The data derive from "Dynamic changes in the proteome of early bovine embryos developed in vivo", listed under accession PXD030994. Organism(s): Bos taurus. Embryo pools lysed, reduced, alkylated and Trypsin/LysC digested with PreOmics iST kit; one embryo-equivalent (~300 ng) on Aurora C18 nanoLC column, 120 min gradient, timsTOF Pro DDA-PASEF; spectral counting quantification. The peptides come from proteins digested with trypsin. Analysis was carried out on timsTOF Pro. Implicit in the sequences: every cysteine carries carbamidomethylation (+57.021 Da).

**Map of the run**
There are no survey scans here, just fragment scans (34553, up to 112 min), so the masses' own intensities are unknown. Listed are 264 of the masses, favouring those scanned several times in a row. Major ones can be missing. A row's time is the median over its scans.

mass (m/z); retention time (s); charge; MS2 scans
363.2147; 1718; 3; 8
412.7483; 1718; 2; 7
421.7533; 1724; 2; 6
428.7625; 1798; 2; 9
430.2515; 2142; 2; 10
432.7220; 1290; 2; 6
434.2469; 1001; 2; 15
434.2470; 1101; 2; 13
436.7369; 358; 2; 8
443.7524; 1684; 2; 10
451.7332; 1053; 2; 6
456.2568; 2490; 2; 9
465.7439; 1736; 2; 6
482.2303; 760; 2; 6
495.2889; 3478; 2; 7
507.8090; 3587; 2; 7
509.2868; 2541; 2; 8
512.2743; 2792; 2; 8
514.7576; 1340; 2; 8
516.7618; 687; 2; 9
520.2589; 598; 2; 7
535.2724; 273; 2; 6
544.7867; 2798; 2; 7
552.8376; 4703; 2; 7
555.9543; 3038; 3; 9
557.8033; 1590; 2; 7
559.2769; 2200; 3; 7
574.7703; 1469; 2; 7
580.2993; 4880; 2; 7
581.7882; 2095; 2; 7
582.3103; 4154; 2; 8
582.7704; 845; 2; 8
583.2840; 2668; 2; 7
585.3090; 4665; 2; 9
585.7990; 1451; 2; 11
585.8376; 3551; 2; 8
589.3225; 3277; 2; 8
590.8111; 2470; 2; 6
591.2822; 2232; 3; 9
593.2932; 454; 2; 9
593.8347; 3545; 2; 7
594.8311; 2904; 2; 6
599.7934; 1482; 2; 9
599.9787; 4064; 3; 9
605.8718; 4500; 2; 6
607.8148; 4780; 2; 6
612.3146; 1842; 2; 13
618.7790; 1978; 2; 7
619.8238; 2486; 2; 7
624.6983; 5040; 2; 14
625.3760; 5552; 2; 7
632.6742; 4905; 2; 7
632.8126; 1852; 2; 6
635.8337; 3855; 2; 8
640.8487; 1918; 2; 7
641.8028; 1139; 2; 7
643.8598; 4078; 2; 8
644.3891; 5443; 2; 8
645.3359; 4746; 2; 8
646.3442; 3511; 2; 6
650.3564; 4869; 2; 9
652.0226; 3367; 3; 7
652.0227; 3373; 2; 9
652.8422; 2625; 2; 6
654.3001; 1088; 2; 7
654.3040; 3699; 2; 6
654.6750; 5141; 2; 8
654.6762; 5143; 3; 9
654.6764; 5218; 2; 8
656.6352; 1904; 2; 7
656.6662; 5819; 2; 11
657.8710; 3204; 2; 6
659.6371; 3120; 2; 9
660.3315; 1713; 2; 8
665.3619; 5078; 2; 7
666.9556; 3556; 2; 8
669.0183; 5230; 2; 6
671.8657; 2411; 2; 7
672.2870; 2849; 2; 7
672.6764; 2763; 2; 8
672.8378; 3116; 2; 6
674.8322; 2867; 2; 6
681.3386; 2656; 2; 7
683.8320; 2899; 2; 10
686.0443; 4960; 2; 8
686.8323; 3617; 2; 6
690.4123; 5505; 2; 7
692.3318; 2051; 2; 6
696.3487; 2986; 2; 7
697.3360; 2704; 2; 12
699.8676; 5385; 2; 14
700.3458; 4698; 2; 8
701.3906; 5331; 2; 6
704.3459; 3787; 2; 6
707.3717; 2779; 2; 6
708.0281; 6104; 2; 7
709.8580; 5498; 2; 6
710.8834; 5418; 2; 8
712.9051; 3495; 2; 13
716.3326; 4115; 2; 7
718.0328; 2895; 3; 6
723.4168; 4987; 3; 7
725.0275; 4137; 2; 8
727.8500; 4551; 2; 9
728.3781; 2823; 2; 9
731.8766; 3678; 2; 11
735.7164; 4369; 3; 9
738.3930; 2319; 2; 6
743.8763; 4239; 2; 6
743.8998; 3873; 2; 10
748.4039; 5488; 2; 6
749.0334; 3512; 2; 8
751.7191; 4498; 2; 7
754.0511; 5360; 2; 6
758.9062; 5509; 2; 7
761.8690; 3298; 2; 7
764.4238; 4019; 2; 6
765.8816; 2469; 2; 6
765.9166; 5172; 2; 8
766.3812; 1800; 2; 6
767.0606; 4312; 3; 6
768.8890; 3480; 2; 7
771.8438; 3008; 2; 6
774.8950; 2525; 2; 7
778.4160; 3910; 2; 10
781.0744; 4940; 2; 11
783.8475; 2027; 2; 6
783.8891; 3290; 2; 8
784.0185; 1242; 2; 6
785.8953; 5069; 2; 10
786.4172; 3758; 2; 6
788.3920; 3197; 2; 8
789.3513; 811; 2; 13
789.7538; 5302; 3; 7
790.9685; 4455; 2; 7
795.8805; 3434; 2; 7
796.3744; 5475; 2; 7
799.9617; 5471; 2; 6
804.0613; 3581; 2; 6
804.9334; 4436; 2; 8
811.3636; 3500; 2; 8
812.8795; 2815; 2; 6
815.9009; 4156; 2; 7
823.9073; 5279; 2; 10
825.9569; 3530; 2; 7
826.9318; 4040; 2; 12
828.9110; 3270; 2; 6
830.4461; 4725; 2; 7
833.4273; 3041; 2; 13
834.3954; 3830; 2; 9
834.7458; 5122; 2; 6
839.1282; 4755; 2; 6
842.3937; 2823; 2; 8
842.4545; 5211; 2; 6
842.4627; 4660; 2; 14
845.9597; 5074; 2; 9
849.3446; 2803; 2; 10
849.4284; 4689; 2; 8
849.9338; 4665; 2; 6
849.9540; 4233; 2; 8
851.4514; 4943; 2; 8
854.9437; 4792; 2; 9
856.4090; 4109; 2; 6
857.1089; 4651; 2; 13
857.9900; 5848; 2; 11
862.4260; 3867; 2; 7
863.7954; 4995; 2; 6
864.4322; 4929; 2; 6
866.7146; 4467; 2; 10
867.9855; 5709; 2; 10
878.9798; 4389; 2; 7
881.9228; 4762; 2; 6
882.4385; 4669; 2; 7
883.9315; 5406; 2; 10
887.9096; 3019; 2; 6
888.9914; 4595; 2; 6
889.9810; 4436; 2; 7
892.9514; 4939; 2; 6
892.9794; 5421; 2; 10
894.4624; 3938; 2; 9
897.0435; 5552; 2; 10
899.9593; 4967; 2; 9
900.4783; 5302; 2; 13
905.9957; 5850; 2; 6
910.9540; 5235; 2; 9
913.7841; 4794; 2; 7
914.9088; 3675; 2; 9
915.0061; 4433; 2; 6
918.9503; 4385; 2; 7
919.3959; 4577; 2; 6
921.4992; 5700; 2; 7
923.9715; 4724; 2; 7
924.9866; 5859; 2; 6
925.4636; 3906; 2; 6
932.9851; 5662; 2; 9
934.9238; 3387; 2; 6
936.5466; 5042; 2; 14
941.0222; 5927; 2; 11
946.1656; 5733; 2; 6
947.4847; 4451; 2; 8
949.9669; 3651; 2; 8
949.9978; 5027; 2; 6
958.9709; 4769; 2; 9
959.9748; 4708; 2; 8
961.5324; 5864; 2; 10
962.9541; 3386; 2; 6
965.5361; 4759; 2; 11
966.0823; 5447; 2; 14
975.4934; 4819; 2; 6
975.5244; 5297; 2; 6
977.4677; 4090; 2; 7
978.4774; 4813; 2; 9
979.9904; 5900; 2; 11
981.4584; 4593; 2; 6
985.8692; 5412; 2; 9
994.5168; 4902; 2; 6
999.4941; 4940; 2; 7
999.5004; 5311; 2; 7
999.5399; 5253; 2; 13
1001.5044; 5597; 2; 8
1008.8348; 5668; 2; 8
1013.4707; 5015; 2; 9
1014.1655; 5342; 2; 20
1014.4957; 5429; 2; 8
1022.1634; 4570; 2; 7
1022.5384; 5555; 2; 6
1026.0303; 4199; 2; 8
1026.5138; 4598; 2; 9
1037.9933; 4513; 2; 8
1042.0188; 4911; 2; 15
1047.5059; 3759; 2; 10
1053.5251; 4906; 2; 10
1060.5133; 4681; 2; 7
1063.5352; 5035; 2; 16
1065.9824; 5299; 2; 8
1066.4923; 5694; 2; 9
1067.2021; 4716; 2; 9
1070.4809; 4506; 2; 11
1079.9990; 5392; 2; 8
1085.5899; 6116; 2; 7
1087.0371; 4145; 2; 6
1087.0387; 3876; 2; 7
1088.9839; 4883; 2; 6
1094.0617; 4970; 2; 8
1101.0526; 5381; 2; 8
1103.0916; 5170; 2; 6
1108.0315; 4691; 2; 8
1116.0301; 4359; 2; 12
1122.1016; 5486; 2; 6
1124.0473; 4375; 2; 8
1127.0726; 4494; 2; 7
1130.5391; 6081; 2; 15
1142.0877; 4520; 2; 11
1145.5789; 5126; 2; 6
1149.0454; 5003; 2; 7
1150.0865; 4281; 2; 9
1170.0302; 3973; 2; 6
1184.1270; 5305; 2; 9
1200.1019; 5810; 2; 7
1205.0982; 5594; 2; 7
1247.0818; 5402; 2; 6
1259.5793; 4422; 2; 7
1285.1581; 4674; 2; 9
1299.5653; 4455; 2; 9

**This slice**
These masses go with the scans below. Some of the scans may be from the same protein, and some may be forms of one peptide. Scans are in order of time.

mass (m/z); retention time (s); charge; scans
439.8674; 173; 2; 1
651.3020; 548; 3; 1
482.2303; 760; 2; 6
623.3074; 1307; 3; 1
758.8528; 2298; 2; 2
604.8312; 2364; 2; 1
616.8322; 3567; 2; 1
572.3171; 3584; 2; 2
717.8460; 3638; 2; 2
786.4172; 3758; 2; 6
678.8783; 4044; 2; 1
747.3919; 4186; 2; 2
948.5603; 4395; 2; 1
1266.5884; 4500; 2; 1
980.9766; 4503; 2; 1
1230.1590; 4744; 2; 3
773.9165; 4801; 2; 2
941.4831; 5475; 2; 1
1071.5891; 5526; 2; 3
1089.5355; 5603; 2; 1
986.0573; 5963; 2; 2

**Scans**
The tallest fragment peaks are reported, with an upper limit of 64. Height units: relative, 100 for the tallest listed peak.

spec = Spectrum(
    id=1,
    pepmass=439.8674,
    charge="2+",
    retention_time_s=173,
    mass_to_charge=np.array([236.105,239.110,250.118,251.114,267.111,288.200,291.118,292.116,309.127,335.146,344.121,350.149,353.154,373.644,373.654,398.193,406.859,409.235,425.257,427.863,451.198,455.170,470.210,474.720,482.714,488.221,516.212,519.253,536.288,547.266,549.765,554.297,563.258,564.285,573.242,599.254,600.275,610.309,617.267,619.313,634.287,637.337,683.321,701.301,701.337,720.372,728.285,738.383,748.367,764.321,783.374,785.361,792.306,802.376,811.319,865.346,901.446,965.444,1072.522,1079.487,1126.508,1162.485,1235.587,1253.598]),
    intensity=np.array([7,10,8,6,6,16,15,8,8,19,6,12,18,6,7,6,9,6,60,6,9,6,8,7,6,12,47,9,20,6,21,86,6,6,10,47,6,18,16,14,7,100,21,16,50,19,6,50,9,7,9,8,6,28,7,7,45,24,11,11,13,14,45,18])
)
Call: no peptide assigned
Part of the spectrum fits: HTNYTM[Oxidation]EHIR (3+, m/z 439.87): b3 353.154, b5 617.267, y5 701.337, y7 965.444, y8 1079.487

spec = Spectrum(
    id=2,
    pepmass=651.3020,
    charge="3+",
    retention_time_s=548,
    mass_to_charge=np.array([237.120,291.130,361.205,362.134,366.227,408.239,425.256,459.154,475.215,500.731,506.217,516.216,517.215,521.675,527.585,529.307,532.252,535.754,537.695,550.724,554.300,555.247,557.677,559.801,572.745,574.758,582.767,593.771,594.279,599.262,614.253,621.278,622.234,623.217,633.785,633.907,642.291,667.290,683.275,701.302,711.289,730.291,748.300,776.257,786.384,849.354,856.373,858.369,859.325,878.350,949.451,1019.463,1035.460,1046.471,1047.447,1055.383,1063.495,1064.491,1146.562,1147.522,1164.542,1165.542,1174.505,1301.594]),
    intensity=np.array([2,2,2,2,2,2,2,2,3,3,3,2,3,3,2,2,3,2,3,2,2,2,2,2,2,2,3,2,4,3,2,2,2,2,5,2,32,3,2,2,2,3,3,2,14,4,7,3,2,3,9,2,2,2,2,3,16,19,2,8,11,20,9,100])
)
Call: no reliable match

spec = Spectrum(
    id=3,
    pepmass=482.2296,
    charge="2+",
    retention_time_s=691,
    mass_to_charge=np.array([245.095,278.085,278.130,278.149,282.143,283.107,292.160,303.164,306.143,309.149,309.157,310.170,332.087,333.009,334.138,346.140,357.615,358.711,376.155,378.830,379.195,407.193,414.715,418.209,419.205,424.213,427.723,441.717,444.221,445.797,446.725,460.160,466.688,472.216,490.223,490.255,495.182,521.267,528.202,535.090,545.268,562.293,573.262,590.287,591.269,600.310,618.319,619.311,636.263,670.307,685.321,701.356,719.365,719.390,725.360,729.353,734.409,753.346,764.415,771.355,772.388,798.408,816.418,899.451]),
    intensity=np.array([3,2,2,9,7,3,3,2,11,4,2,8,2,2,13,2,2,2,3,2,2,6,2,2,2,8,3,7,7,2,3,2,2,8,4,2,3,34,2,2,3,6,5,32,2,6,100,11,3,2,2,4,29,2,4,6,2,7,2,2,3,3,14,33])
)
Call: M[Oxidation]PTPPNYK
Chance of being right: 0.99
Source protein: Transketolase (TKT, Q6B855)
Assigned peaks:
245.095 → b2
282.143 → b3-CH4SO
292.160 → y2-H2O
310.170 → y2
346.140 → b3
379.195 → b4-CH4SO
407.193 → y3-NH3
424.213 → y3
472.216 → int. PPNY
521.267 → y4
590.287 → b6-CH4SO
618.319 → y5
701.356 → y6-H2O
719.365 → y6
753.346 → b7-CH4SO
798.408 → y7-H2O
816.418 → y7

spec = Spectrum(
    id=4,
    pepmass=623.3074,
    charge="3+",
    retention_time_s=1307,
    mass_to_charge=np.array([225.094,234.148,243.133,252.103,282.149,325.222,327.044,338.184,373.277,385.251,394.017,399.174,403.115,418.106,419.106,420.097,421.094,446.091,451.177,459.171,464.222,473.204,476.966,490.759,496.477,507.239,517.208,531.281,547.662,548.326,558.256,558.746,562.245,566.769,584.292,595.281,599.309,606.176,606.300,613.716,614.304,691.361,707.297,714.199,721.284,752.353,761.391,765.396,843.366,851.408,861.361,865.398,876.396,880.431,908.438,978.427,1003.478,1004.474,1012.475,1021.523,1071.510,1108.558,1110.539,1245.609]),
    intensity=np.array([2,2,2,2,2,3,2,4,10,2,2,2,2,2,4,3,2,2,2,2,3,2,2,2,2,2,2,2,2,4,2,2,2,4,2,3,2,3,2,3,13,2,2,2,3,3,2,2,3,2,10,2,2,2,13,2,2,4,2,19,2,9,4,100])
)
Call: unidentified

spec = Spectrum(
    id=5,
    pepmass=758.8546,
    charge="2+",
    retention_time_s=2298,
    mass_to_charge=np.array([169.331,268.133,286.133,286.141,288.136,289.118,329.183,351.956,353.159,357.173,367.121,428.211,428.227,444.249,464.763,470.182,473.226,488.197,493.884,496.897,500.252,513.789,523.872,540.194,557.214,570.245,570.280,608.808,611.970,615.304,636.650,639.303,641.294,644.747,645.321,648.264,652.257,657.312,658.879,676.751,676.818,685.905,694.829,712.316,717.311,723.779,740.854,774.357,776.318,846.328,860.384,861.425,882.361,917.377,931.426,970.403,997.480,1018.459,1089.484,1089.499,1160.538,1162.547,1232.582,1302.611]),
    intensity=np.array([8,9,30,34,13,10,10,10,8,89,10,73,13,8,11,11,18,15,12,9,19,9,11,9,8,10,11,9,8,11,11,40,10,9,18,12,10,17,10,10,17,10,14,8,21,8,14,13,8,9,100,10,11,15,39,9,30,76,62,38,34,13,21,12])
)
Call: [Acetyl]-ATAAAASASEAEAEPK
Chance of being right: 0.99
Source protein: Spliceosome associated factor 3, U4/U6 recycling protein (SART3, A0ABI0NTJ2)
Assigned peaks:
268.133 → b3-H2O
286.141 → b3
357.173 → b4
428.211 → b5
444.249 → y4
639.303 → b8-H2O
657.312 → b8
860.384 → y8
931.426 → y9
1018.459 → y10
1089.499 → y11
1160.538 → y12
1302.611 → y14

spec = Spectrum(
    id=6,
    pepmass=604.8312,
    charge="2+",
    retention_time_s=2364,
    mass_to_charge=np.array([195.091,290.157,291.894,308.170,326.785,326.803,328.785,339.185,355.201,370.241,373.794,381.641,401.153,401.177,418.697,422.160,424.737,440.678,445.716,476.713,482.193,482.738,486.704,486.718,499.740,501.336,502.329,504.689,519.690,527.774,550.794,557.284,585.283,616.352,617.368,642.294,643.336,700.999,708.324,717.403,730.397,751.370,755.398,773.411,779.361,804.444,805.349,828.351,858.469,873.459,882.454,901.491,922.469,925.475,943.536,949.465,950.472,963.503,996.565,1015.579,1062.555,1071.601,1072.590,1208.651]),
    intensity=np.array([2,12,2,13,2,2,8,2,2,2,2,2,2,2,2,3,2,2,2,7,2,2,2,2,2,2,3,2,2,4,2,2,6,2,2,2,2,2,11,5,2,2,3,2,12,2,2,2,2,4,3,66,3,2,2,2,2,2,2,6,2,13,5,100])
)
Call: HGLPSTDALGLK
Chance of being right: 0.99
Source protein: Solute carrier family 12 member 4 (SLC12A4, E1BCI8)
Assigned peaks:
290.157 → b3-H2O
308.170 → b3
501.336 → y5
585.283 → int. PSTDAL
616.352 → y6
708.324 → b7
717.403 → y7
751.370 → a8
779.361 → b8
804.444 → y8
901.491 → y9
949.465 → b10
996.565 → y10-H2O
1062.555 → b11
1071.601 → y11
1208.651 → precursor

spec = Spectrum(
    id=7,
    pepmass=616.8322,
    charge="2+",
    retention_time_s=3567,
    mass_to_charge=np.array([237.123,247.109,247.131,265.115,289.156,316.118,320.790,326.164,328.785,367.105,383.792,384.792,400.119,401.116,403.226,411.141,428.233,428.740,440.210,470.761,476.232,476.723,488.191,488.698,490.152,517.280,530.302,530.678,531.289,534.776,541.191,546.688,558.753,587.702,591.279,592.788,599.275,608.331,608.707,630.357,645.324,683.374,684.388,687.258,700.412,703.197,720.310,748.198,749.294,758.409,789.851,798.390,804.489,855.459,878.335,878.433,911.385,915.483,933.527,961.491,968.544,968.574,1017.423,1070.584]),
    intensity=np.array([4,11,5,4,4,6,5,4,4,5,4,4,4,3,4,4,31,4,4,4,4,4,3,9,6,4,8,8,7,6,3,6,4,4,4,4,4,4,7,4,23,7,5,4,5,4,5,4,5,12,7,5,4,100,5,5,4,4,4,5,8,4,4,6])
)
Call: YTLPIDIQNR
Chance of being right: 0.99
Source protein: Target of myb1 like 1 membrane trafficking protein (TOM1L1, F1MY58)
Assigned peaks:
237.123 → a2
247.109 → b2-H2O
265.115 → b2
289.156 → y2
428.233 → y7 2+
530.302 → y4
645.324 → y5
758.409 → y6
855.459 → y7
968.544 → y8

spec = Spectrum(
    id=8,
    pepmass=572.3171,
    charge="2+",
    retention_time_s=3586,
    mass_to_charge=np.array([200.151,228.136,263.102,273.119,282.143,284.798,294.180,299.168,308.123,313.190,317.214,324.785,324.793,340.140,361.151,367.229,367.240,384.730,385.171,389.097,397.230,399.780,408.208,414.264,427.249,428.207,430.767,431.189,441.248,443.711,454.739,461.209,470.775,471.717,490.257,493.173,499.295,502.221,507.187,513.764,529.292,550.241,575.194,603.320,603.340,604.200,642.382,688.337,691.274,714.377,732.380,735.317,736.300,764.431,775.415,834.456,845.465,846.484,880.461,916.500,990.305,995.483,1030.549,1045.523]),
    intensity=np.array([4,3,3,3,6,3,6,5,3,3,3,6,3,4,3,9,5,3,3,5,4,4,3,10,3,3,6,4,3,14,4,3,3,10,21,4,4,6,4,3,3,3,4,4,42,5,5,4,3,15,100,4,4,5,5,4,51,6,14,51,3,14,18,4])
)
Call: INAIEIISDR
Chance of being right: 0.99
Source protein: Heterogeneous nuclear ribonucleoproteins A2/B1 (LOC538435, A0A3Q1NDV9)
Assigned peaks:
273.119 → y2-NH3
282.143 → b3-NH3
299.168 → b3
427.249 → int. AIEI
428.207 → int. NAIE
490.257 → y4
603.340 → y5
714.377 → y6-H2O
732.380 → y6
845.465 → y7
916.500 → y8
1030.549 → y9

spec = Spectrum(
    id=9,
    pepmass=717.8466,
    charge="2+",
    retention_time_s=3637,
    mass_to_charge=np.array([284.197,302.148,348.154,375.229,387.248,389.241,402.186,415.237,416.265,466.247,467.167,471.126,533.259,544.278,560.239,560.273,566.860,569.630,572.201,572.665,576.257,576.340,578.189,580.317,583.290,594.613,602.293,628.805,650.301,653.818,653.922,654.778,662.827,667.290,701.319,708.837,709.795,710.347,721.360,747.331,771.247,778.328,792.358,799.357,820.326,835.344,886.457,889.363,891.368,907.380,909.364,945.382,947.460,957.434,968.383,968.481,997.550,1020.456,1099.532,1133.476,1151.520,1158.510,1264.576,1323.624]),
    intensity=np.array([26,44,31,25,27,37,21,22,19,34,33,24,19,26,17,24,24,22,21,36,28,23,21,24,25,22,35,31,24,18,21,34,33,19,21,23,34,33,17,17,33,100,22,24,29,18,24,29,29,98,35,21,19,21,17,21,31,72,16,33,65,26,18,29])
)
Call: LGIMIEECGGLDK
Chance of being right: 0.99
Source protein: Importin subunit alpha (KPNA2, Q3SYV6)
Assigned peaks:
284.197 → b3
375.229 → y3
415.237 → b4
576.257 → y10 2+
708.837 → precursor-H2O 2+
778.328 → y7
889.363 → y8-H2O
907.380 → y8
1020.456 → y9
1133.476 → y10-H2O
1151.520 → y10
1264.576 → y11

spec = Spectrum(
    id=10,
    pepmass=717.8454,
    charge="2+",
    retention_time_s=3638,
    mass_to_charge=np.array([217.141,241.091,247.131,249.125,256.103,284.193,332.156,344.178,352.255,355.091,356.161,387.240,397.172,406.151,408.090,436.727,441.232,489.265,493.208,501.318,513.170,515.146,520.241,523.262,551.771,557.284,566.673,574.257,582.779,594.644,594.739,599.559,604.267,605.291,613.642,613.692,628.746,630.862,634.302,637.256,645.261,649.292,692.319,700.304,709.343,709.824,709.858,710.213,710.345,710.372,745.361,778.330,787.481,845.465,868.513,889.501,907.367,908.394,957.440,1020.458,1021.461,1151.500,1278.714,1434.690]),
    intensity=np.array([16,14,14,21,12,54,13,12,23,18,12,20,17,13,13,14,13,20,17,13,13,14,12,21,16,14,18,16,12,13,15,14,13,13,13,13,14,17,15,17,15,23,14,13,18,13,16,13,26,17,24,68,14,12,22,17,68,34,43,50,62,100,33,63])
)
Same precursor as scan 9 and at about the same time. Shared peaks include scan 9's b3, y7, y8, y9 and y10.
Call: LGIMIEECGGLDK
Chance of being right: 0.99
Source protein: Importin subunit alpha (KPNA2, Q3SYV6)
Assigned peaks:
284.193 → b3
489.265 → y5
649.292 → y6
709.343 → precursor-NH3 2+
778.330 → y7
907.367 → y8
1020.458 → y9
1021.461 → y9 isotope
1151.500 → y10
1434.690 → precursor

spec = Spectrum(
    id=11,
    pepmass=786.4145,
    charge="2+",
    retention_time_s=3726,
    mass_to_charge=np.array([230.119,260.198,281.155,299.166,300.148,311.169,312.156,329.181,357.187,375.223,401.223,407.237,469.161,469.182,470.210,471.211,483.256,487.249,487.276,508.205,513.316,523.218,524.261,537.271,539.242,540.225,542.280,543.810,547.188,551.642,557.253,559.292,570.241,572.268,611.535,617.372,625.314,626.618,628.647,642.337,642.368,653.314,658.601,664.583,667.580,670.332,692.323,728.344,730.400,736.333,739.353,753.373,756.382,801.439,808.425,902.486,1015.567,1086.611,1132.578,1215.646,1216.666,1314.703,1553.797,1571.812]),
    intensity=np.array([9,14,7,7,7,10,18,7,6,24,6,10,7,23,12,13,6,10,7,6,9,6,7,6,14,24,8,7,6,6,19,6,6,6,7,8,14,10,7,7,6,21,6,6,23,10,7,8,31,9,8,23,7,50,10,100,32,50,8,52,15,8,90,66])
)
Call: QEVEALTANIQDLK
Chance of being right: 0.99
Source protein: Kinetochore protein Spc25 (SPC25, Q3ZBK3)
Assigned peaks:
260.198 → y2
299.166 → int. ANI
329.181 → a3
375.223 → y3
401.223 → y7 2+
469.182 → b4-NH3
539.242 → b5-H2O
540.225 → b5-NH3
543.810 → y10 2+
557.253 → b5
642.337 → a6
653.314 → b6-NH3
670.332 → b6
730.400 → y6
753.373 → b7-H2O
801.439 → y7
902.486 → y8
1015.567 → y9
1086.611 → y10
1215.646 → y11
1314.703 → y12
1571.812 → precursor

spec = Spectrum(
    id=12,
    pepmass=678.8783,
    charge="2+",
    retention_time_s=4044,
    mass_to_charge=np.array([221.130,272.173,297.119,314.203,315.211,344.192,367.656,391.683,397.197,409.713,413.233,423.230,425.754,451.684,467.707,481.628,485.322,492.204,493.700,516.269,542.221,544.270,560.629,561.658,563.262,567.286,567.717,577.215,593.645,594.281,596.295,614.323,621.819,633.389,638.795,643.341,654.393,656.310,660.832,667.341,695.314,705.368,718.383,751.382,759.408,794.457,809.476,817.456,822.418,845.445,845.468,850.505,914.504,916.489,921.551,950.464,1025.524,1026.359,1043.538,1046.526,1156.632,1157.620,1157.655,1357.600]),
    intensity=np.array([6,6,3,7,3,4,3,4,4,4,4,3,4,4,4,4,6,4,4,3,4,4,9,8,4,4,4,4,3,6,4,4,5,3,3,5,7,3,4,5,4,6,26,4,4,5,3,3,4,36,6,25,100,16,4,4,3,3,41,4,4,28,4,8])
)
Call: SLIEPVSM[Oxidation]IVPR
Chance of being right: 0.99
Source protein: Coronin-2A (CORO2A, Q32LP9)
Assigned peaks:
272.173 → y2
314.203 → b3
614.323 → y5-NH3
643.341 → int. PVSM[Oxidation]IV
718.383 → y6
817.456 → y7
850.505 → y8-CH4SO
914.504 → y8
1025.524 → y9-H2O
1043.538 → y9
1156.632 → y10

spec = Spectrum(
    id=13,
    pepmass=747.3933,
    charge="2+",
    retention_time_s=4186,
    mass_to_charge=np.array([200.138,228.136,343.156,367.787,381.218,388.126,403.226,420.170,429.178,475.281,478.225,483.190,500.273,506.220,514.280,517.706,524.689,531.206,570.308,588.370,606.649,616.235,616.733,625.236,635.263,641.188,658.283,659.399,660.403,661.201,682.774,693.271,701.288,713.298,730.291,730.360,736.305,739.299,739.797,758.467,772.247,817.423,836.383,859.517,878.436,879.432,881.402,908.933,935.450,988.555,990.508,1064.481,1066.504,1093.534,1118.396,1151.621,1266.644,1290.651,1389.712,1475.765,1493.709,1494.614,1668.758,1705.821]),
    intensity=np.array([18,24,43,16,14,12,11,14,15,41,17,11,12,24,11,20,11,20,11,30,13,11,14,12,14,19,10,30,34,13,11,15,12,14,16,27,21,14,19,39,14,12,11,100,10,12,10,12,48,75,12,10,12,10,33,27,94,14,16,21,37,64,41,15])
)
Call: NIDYETVAINLTK
Chance of being right: 0.99
Source protein: Maleylacetoacetate isomerase (GSTZ1, A0AAA9TXU3)
Assigned peaks:
200.138 → a2
228.136 → b2
343.156 → b3
475.281 → y4
478.225 → a4
506.220 → b4
588.370 → y5
635.263 → b5
659.399 → y6
736.305 → b6
758.467 → y7
859.517 → y8
988.555 → y9
1151.621 → y10
1266.644 → y11

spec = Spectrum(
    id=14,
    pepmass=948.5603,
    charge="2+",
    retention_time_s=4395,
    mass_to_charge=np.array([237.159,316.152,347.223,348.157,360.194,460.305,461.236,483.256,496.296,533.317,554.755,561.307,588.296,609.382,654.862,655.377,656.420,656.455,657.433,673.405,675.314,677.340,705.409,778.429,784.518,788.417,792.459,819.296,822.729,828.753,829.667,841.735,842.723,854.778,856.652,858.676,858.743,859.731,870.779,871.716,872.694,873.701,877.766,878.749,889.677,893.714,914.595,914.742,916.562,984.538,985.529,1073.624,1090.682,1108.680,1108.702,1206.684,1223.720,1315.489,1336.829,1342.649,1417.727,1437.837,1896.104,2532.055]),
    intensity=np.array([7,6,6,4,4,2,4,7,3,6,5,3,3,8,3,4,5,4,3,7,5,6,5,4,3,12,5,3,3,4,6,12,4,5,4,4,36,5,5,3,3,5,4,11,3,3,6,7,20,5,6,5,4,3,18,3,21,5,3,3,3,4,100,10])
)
Call: ISLM[Oxidation]VLDPVQKPVITVK
Chance of being right: 0.99
Source protein: CD48 molecule (CD48, Q2KHZ6)
Assigned peaks:
347.223 → y3
460.305 → y4
461.236 → b4
655.377 → b6-H2O
656.420 → y6
673.405 → b6
784.518 → y7
788.417 → b7
916.562 → precursor-CH4SO 2+
984.538 → b9
1090.682 → y10-H2O
1108.702 → y10
1206.684 → y11-NH3
1223.720 → y11
1336.829 → y12
1896.104 → precursor

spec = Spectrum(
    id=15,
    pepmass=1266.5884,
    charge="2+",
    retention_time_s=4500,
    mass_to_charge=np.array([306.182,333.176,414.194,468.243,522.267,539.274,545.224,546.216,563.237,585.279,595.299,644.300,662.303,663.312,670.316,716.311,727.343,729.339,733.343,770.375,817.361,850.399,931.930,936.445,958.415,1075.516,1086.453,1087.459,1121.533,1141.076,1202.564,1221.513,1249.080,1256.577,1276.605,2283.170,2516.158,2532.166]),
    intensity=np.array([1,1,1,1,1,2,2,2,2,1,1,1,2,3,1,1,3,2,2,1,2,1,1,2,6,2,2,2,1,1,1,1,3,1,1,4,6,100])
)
Call: QAFTDVATGSLGQGLGAACGMAYTGK
Chance of being right: 0.90
Source protein: Transketolase (TKT, Q6B855)
Assigned peaks:
468.243 → y4
539.274 → y5
545.224 → b5-H2O
546.216 → b5-NH3
563.237 → b5
644.300 → b6-H2O
662.303 → b6
670.316 → y6
716.311 → b7-NH3
727.343 → y7
733.343 → b7
817.361 → b8-NH3
958.415 → y9
1086.453 → y11
1087.459 → y11 isotope
1202.564 → y25 2+
1256.577 → y13
1276.605 → b13
2532.166 → precursor

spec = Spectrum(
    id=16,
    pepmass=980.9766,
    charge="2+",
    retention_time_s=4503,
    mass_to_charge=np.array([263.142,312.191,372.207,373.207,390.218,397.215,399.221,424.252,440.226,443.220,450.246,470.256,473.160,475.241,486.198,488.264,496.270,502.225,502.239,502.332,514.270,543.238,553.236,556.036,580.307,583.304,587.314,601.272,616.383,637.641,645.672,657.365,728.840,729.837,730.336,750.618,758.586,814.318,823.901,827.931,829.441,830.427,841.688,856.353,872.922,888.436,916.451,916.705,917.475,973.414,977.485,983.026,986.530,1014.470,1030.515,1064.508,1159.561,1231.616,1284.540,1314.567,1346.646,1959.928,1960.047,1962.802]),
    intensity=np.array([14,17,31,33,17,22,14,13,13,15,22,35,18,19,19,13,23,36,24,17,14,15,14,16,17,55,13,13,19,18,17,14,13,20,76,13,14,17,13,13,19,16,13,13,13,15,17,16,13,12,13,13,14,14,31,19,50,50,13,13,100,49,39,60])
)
Call: SVTTVQWENSFVSVYSK
Chance of being right: 0.90
Source protein: Pre-mRNA-processing-splicing factor 8 (PRPF8, A7Z025)
Assigned peaks:
397.215 → y3
470.256 → b5-H2O
488.264 → b5
496.270 → y4
583.304 → y5
728.840 → y12-NH3 2+
829.441 → y7
1030.515 → y9
1159.561 → y10

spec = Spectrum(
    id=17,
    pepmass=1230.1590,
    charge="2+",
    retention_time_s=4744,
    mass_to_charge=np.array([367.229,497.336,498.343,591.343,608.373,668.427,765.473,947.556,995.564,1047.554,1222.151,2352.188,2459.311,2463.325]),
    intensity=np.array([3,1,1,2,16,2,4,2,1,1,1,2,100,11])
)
Call: APVVLQPELTASEEETPPPLLTK
Chance of being right: 0.90
Source protein: Apoptotic chromatin condensation inducer 1 (ACIN1, A0ABI0NNR2)
Assigned peaks:
367.229 → b4
591.343 → b6-NH3
608.373 → b6
668.427 → y6
765.473 → y7
947.556 → b9
995.564 → y9
2459.311 → precursor

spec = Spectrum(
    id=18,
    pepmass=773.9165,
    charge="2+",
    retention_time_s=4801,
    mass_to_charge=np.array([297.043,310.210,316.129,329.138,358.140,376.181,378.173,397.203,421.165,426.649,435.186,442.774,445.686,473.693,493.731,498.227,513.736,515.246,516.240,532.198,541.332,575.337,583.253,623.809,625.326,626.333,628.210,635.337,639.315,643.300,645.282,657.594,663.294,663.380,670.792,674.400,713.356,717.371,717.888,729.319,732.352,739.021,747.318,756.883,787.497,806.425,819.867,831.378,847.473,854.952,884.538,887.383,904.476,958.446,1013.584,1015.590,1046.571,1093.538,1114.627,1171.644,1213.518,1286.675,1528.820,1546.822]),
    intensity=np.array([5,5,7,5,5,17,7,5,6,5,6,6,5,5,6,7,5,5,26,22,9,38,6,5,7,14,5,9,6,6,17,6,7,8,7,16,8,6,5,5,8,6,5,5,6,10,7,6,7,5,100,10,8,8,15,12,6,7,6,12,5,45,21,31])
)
Call: LFDGTEPIVLDSLK
Chance of being right: 0.99
Source protein: BTB/POZ domain-containing protein KCTD1 (KCTD1, Q2HJ48)
Assigned peaks:
310.210 → int. PIV
376.181 → b3
442.774 → y8 2+
516.240 → b5-H2O
575.337 → y5
635.337 → y12-NH3 2+
645.282 → b6-H2O
663.294 → b6
674.400 → y6
717.371 → y13 2+
787.497 → y7
884.538 → y8
1013.584 → y9
1114.627 → y10
1171.644 → y11
1286.675 → y12
1546.822 → precursor

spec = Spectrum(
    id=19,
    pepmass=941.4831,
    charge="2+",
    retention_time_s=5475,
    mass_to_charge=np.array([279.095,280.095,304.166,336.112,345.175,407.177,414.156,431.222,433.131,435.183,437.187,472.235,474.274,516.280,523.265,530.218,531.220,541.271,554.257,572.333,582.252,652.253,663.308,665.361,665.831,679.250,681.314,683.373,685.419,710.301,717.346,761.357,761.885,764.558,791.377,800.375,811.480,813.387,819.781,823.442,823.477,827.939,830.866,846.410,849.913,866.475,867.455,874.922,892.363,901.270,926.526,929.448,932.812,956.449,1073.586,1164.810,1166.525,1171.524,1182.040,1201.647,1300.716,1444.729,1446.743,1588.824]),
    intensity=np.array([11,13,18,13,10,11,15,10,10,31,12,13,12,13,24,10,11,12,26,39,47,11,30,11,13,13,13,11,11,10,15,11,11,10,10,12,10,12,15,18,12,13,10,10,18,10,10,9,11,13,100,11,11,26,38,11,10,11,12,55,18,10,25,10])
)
Call: DYGVFVQFPSGLSGLAPK
Chance of being right: 0.90
Source protein: Protein RRP5 homolog (PDCD11, G5E5C4)
Assigned peaks:
279.095 → b2
336.112 → b3
345.175 → int. SGLS
435.183 → b4
554.257 → a5
572.333 → y6
582.252 → b5
663.308 → b6-H2O
681.314 → b6
685.419 → y7
791.377 → b7-H2O
926.526 → y10
956.449 → b8
1073.586 → y11
1201.647 → y12
1300.716 → y13

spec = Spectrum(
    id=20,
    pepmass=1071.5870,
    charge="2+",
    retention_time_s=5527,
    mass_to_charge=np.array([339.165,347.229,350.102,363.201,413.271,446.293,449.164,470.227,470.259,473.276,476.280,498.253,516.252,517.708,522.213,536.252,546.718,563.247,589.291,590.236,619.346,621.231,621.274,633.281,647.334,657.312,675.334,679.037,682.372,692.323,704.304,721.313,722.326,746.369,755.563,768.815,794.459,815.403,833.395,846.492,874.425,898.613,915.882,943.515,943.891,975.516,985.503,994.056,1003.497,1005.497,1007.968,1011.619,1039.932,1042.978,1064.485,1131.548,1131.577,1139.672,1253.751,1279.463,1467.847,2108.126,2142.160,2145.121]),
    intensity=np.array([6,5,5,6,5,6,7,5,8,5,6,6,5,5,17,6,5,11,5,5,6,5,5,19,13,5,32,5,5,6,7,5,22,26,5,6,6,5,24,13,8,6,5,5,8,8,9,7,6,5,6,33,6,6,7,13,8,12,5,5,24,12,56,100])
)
Call: M[Oxidation]VSDLIASGIQPLQNLSVLK
Chance of being right: 0.90
Source protein: Maleylacetoacetate isomerase (GSTZ1, A0AAA9TXU3)
Assigned peaks:
413.271 → int. LSVL
446.293 → y4
449.164 → b4
498.253 → b5-CH4SO
647.334 → a6
657.312 → b6-H2O
675.334 → b6
682.372 → b7-CH4SO
746.369 → b7
815.403 → b8-H2O
833.395 → b8
975.516 → a10
985.503 → b10-H2O
1003.497 → b10
1011.619 → y9
1131.577 → b11
1139.672 → y10
1467.847 → y14
2142.160 → precursor

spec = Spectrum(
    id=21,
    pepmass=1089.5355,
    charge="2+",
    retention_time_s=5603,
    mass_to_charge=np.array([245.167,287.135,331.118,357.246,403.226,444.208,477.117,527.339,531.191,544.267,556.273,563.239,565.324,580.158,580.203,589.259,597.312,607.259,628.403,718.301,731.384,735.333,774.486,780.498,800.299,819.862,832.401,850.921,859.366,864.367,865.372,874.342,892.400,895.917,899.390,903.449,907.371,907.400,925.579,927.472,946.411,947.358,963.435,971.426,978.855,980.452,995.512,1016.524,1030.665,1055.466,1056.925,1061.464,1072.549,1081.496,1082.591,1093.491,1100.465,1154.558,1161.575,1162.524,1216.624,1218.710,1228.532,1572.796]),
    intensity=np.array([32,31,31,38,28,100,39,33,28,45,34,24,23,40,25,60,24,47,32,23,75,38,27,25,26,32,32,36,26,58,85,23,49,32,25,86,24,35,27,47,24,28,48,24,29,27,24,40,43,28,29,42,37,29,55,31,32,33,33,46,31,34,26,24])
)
Call: NSEIYQEVQAICDTLGIPK
Chance of being right: 0.90
Source protein: Family with sequence similarity 98 member B (FAM98B, A0AAA9T5P2)
Assigned peaks:
331.118 → b3
357.246 → y3
444.208 → b4
589.259 → b5-H2O
607.259 → b5
628.403 → y6
718.301 → b6-NH3
735.333 → b6
864.367 → b7
903.449 → y8
946.411 → b8-NH3
963.435 → b8
1016.524 → y9
1162.524 → b10

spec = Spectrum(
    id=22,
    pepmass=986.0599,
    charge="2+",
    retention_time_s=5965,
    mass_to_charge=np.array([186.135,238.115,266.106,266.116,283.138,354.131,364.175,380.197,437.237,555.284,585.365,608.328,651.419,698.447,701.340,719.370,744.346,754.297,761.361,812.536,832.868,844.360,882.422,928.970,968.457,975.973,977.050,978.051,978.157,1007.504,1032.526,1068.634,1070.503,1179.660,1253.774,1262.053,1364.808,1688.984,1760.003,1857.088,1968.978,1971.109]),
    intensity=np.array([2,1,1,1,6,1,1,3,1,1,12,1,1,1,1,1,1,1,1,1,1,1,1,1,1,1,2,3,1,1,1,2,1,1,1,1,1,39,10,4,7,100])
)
Call: NPAPPLEAIEQILPTLVR
Chance of being right: 0.99
Source protein: Importin subunit alpha (KPNA2, Q3SYV6)
Assigned peaks:
266.116 → b3-NH3
283.138 → b3
380.197 → b4
437.237 → int. PPLE
585.365 → y5
698.447 → y6
719.370 → b7
977.050 → precursor-H2O 2+
1032.526 → b10
1068.634 → y9
1688.984 → y15
1760.003 → y16
1857.088 → y17
1971.109 → precursor

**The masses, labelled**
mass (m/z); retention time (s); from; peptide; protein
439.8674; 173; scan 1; no label; -
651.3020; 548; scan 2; no label; -
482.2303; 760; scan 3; M[Oxidation]PTPPNYK; TKT
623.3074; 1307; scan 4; no label; -
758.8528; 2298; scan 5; [Acetyl]-ATAAAASASEAEAEPK; SART3
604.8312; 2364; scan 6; HGLPSTDALGLK; SLC12A4
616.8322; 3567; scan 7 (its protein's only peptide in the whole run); YTLPIDIQNR; TOM1L1 (rests on one peptide)
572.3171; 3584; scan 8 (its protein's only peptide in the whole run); INAIEIISDR; Heterogeneous nuclear ribonucleoproteins A2/B1 (A0A3Q1NDV9) (rests on one peptide)
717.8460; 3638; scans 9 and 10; LGIMIEECGGLDK; KPNA2
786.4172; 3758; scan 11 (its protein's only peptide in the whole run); QEVEALTANIQDLK; SPC25 (rests on one peptide)
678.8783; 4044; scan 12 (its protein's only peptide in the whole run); SLIEPVSM[Oxidation]IVPR; CORO2A (rests on one peptide)
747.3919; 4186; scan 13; NIDYETVAINLTK; GSTZ1
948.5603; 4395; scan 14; ISLM[Oxidation]VLDPVQKPVITVK; CD48
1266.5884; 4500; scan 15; QAFTDVATGSLGQGLGAACGMAYTGK; TKT
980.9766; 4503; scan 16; SVTTVQWENSFVSVYSK; PRPF8
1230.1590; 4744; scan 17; APVVLQPELTASEEETPPPLLTK; ACIN1
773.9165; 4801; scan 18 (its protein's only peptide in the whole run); LFDGTEPIVLDSLK; KCTD1 (rests on one peptide)
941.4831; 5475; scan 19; DYGVFVQFPSGLSGLAPK; PDCD11
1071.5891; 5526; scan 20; M[Oxidation]VSDLIASGIQPLQNLSVLK; GSTZ1
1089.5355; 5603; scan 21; NSEIYQEVQAICDTLGIPK; FAM98B
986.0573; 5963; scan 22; NPAPPLEAIEQILPTLVR; KPNA2

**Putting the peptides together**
- Scans 3 and 15: 2 peptides of Transketolase (TKT, Q6B855). These scans cover residues 115-140 and 303-310 of its 623 residues.
- Scans 9, 10 and 22: 2 peptides of Importin subunit alpha (KPNA2, Q3SYV6). These scans cover residues 241-258 and 460-472 of its 529 residues.
- Scans 13 and 20: 2 peptides of Maleylacetoacetate isomerase (GSTZ1, A0AAA9TXU3). These scans cover residues 147-159 and 220-239 of its 335 residues.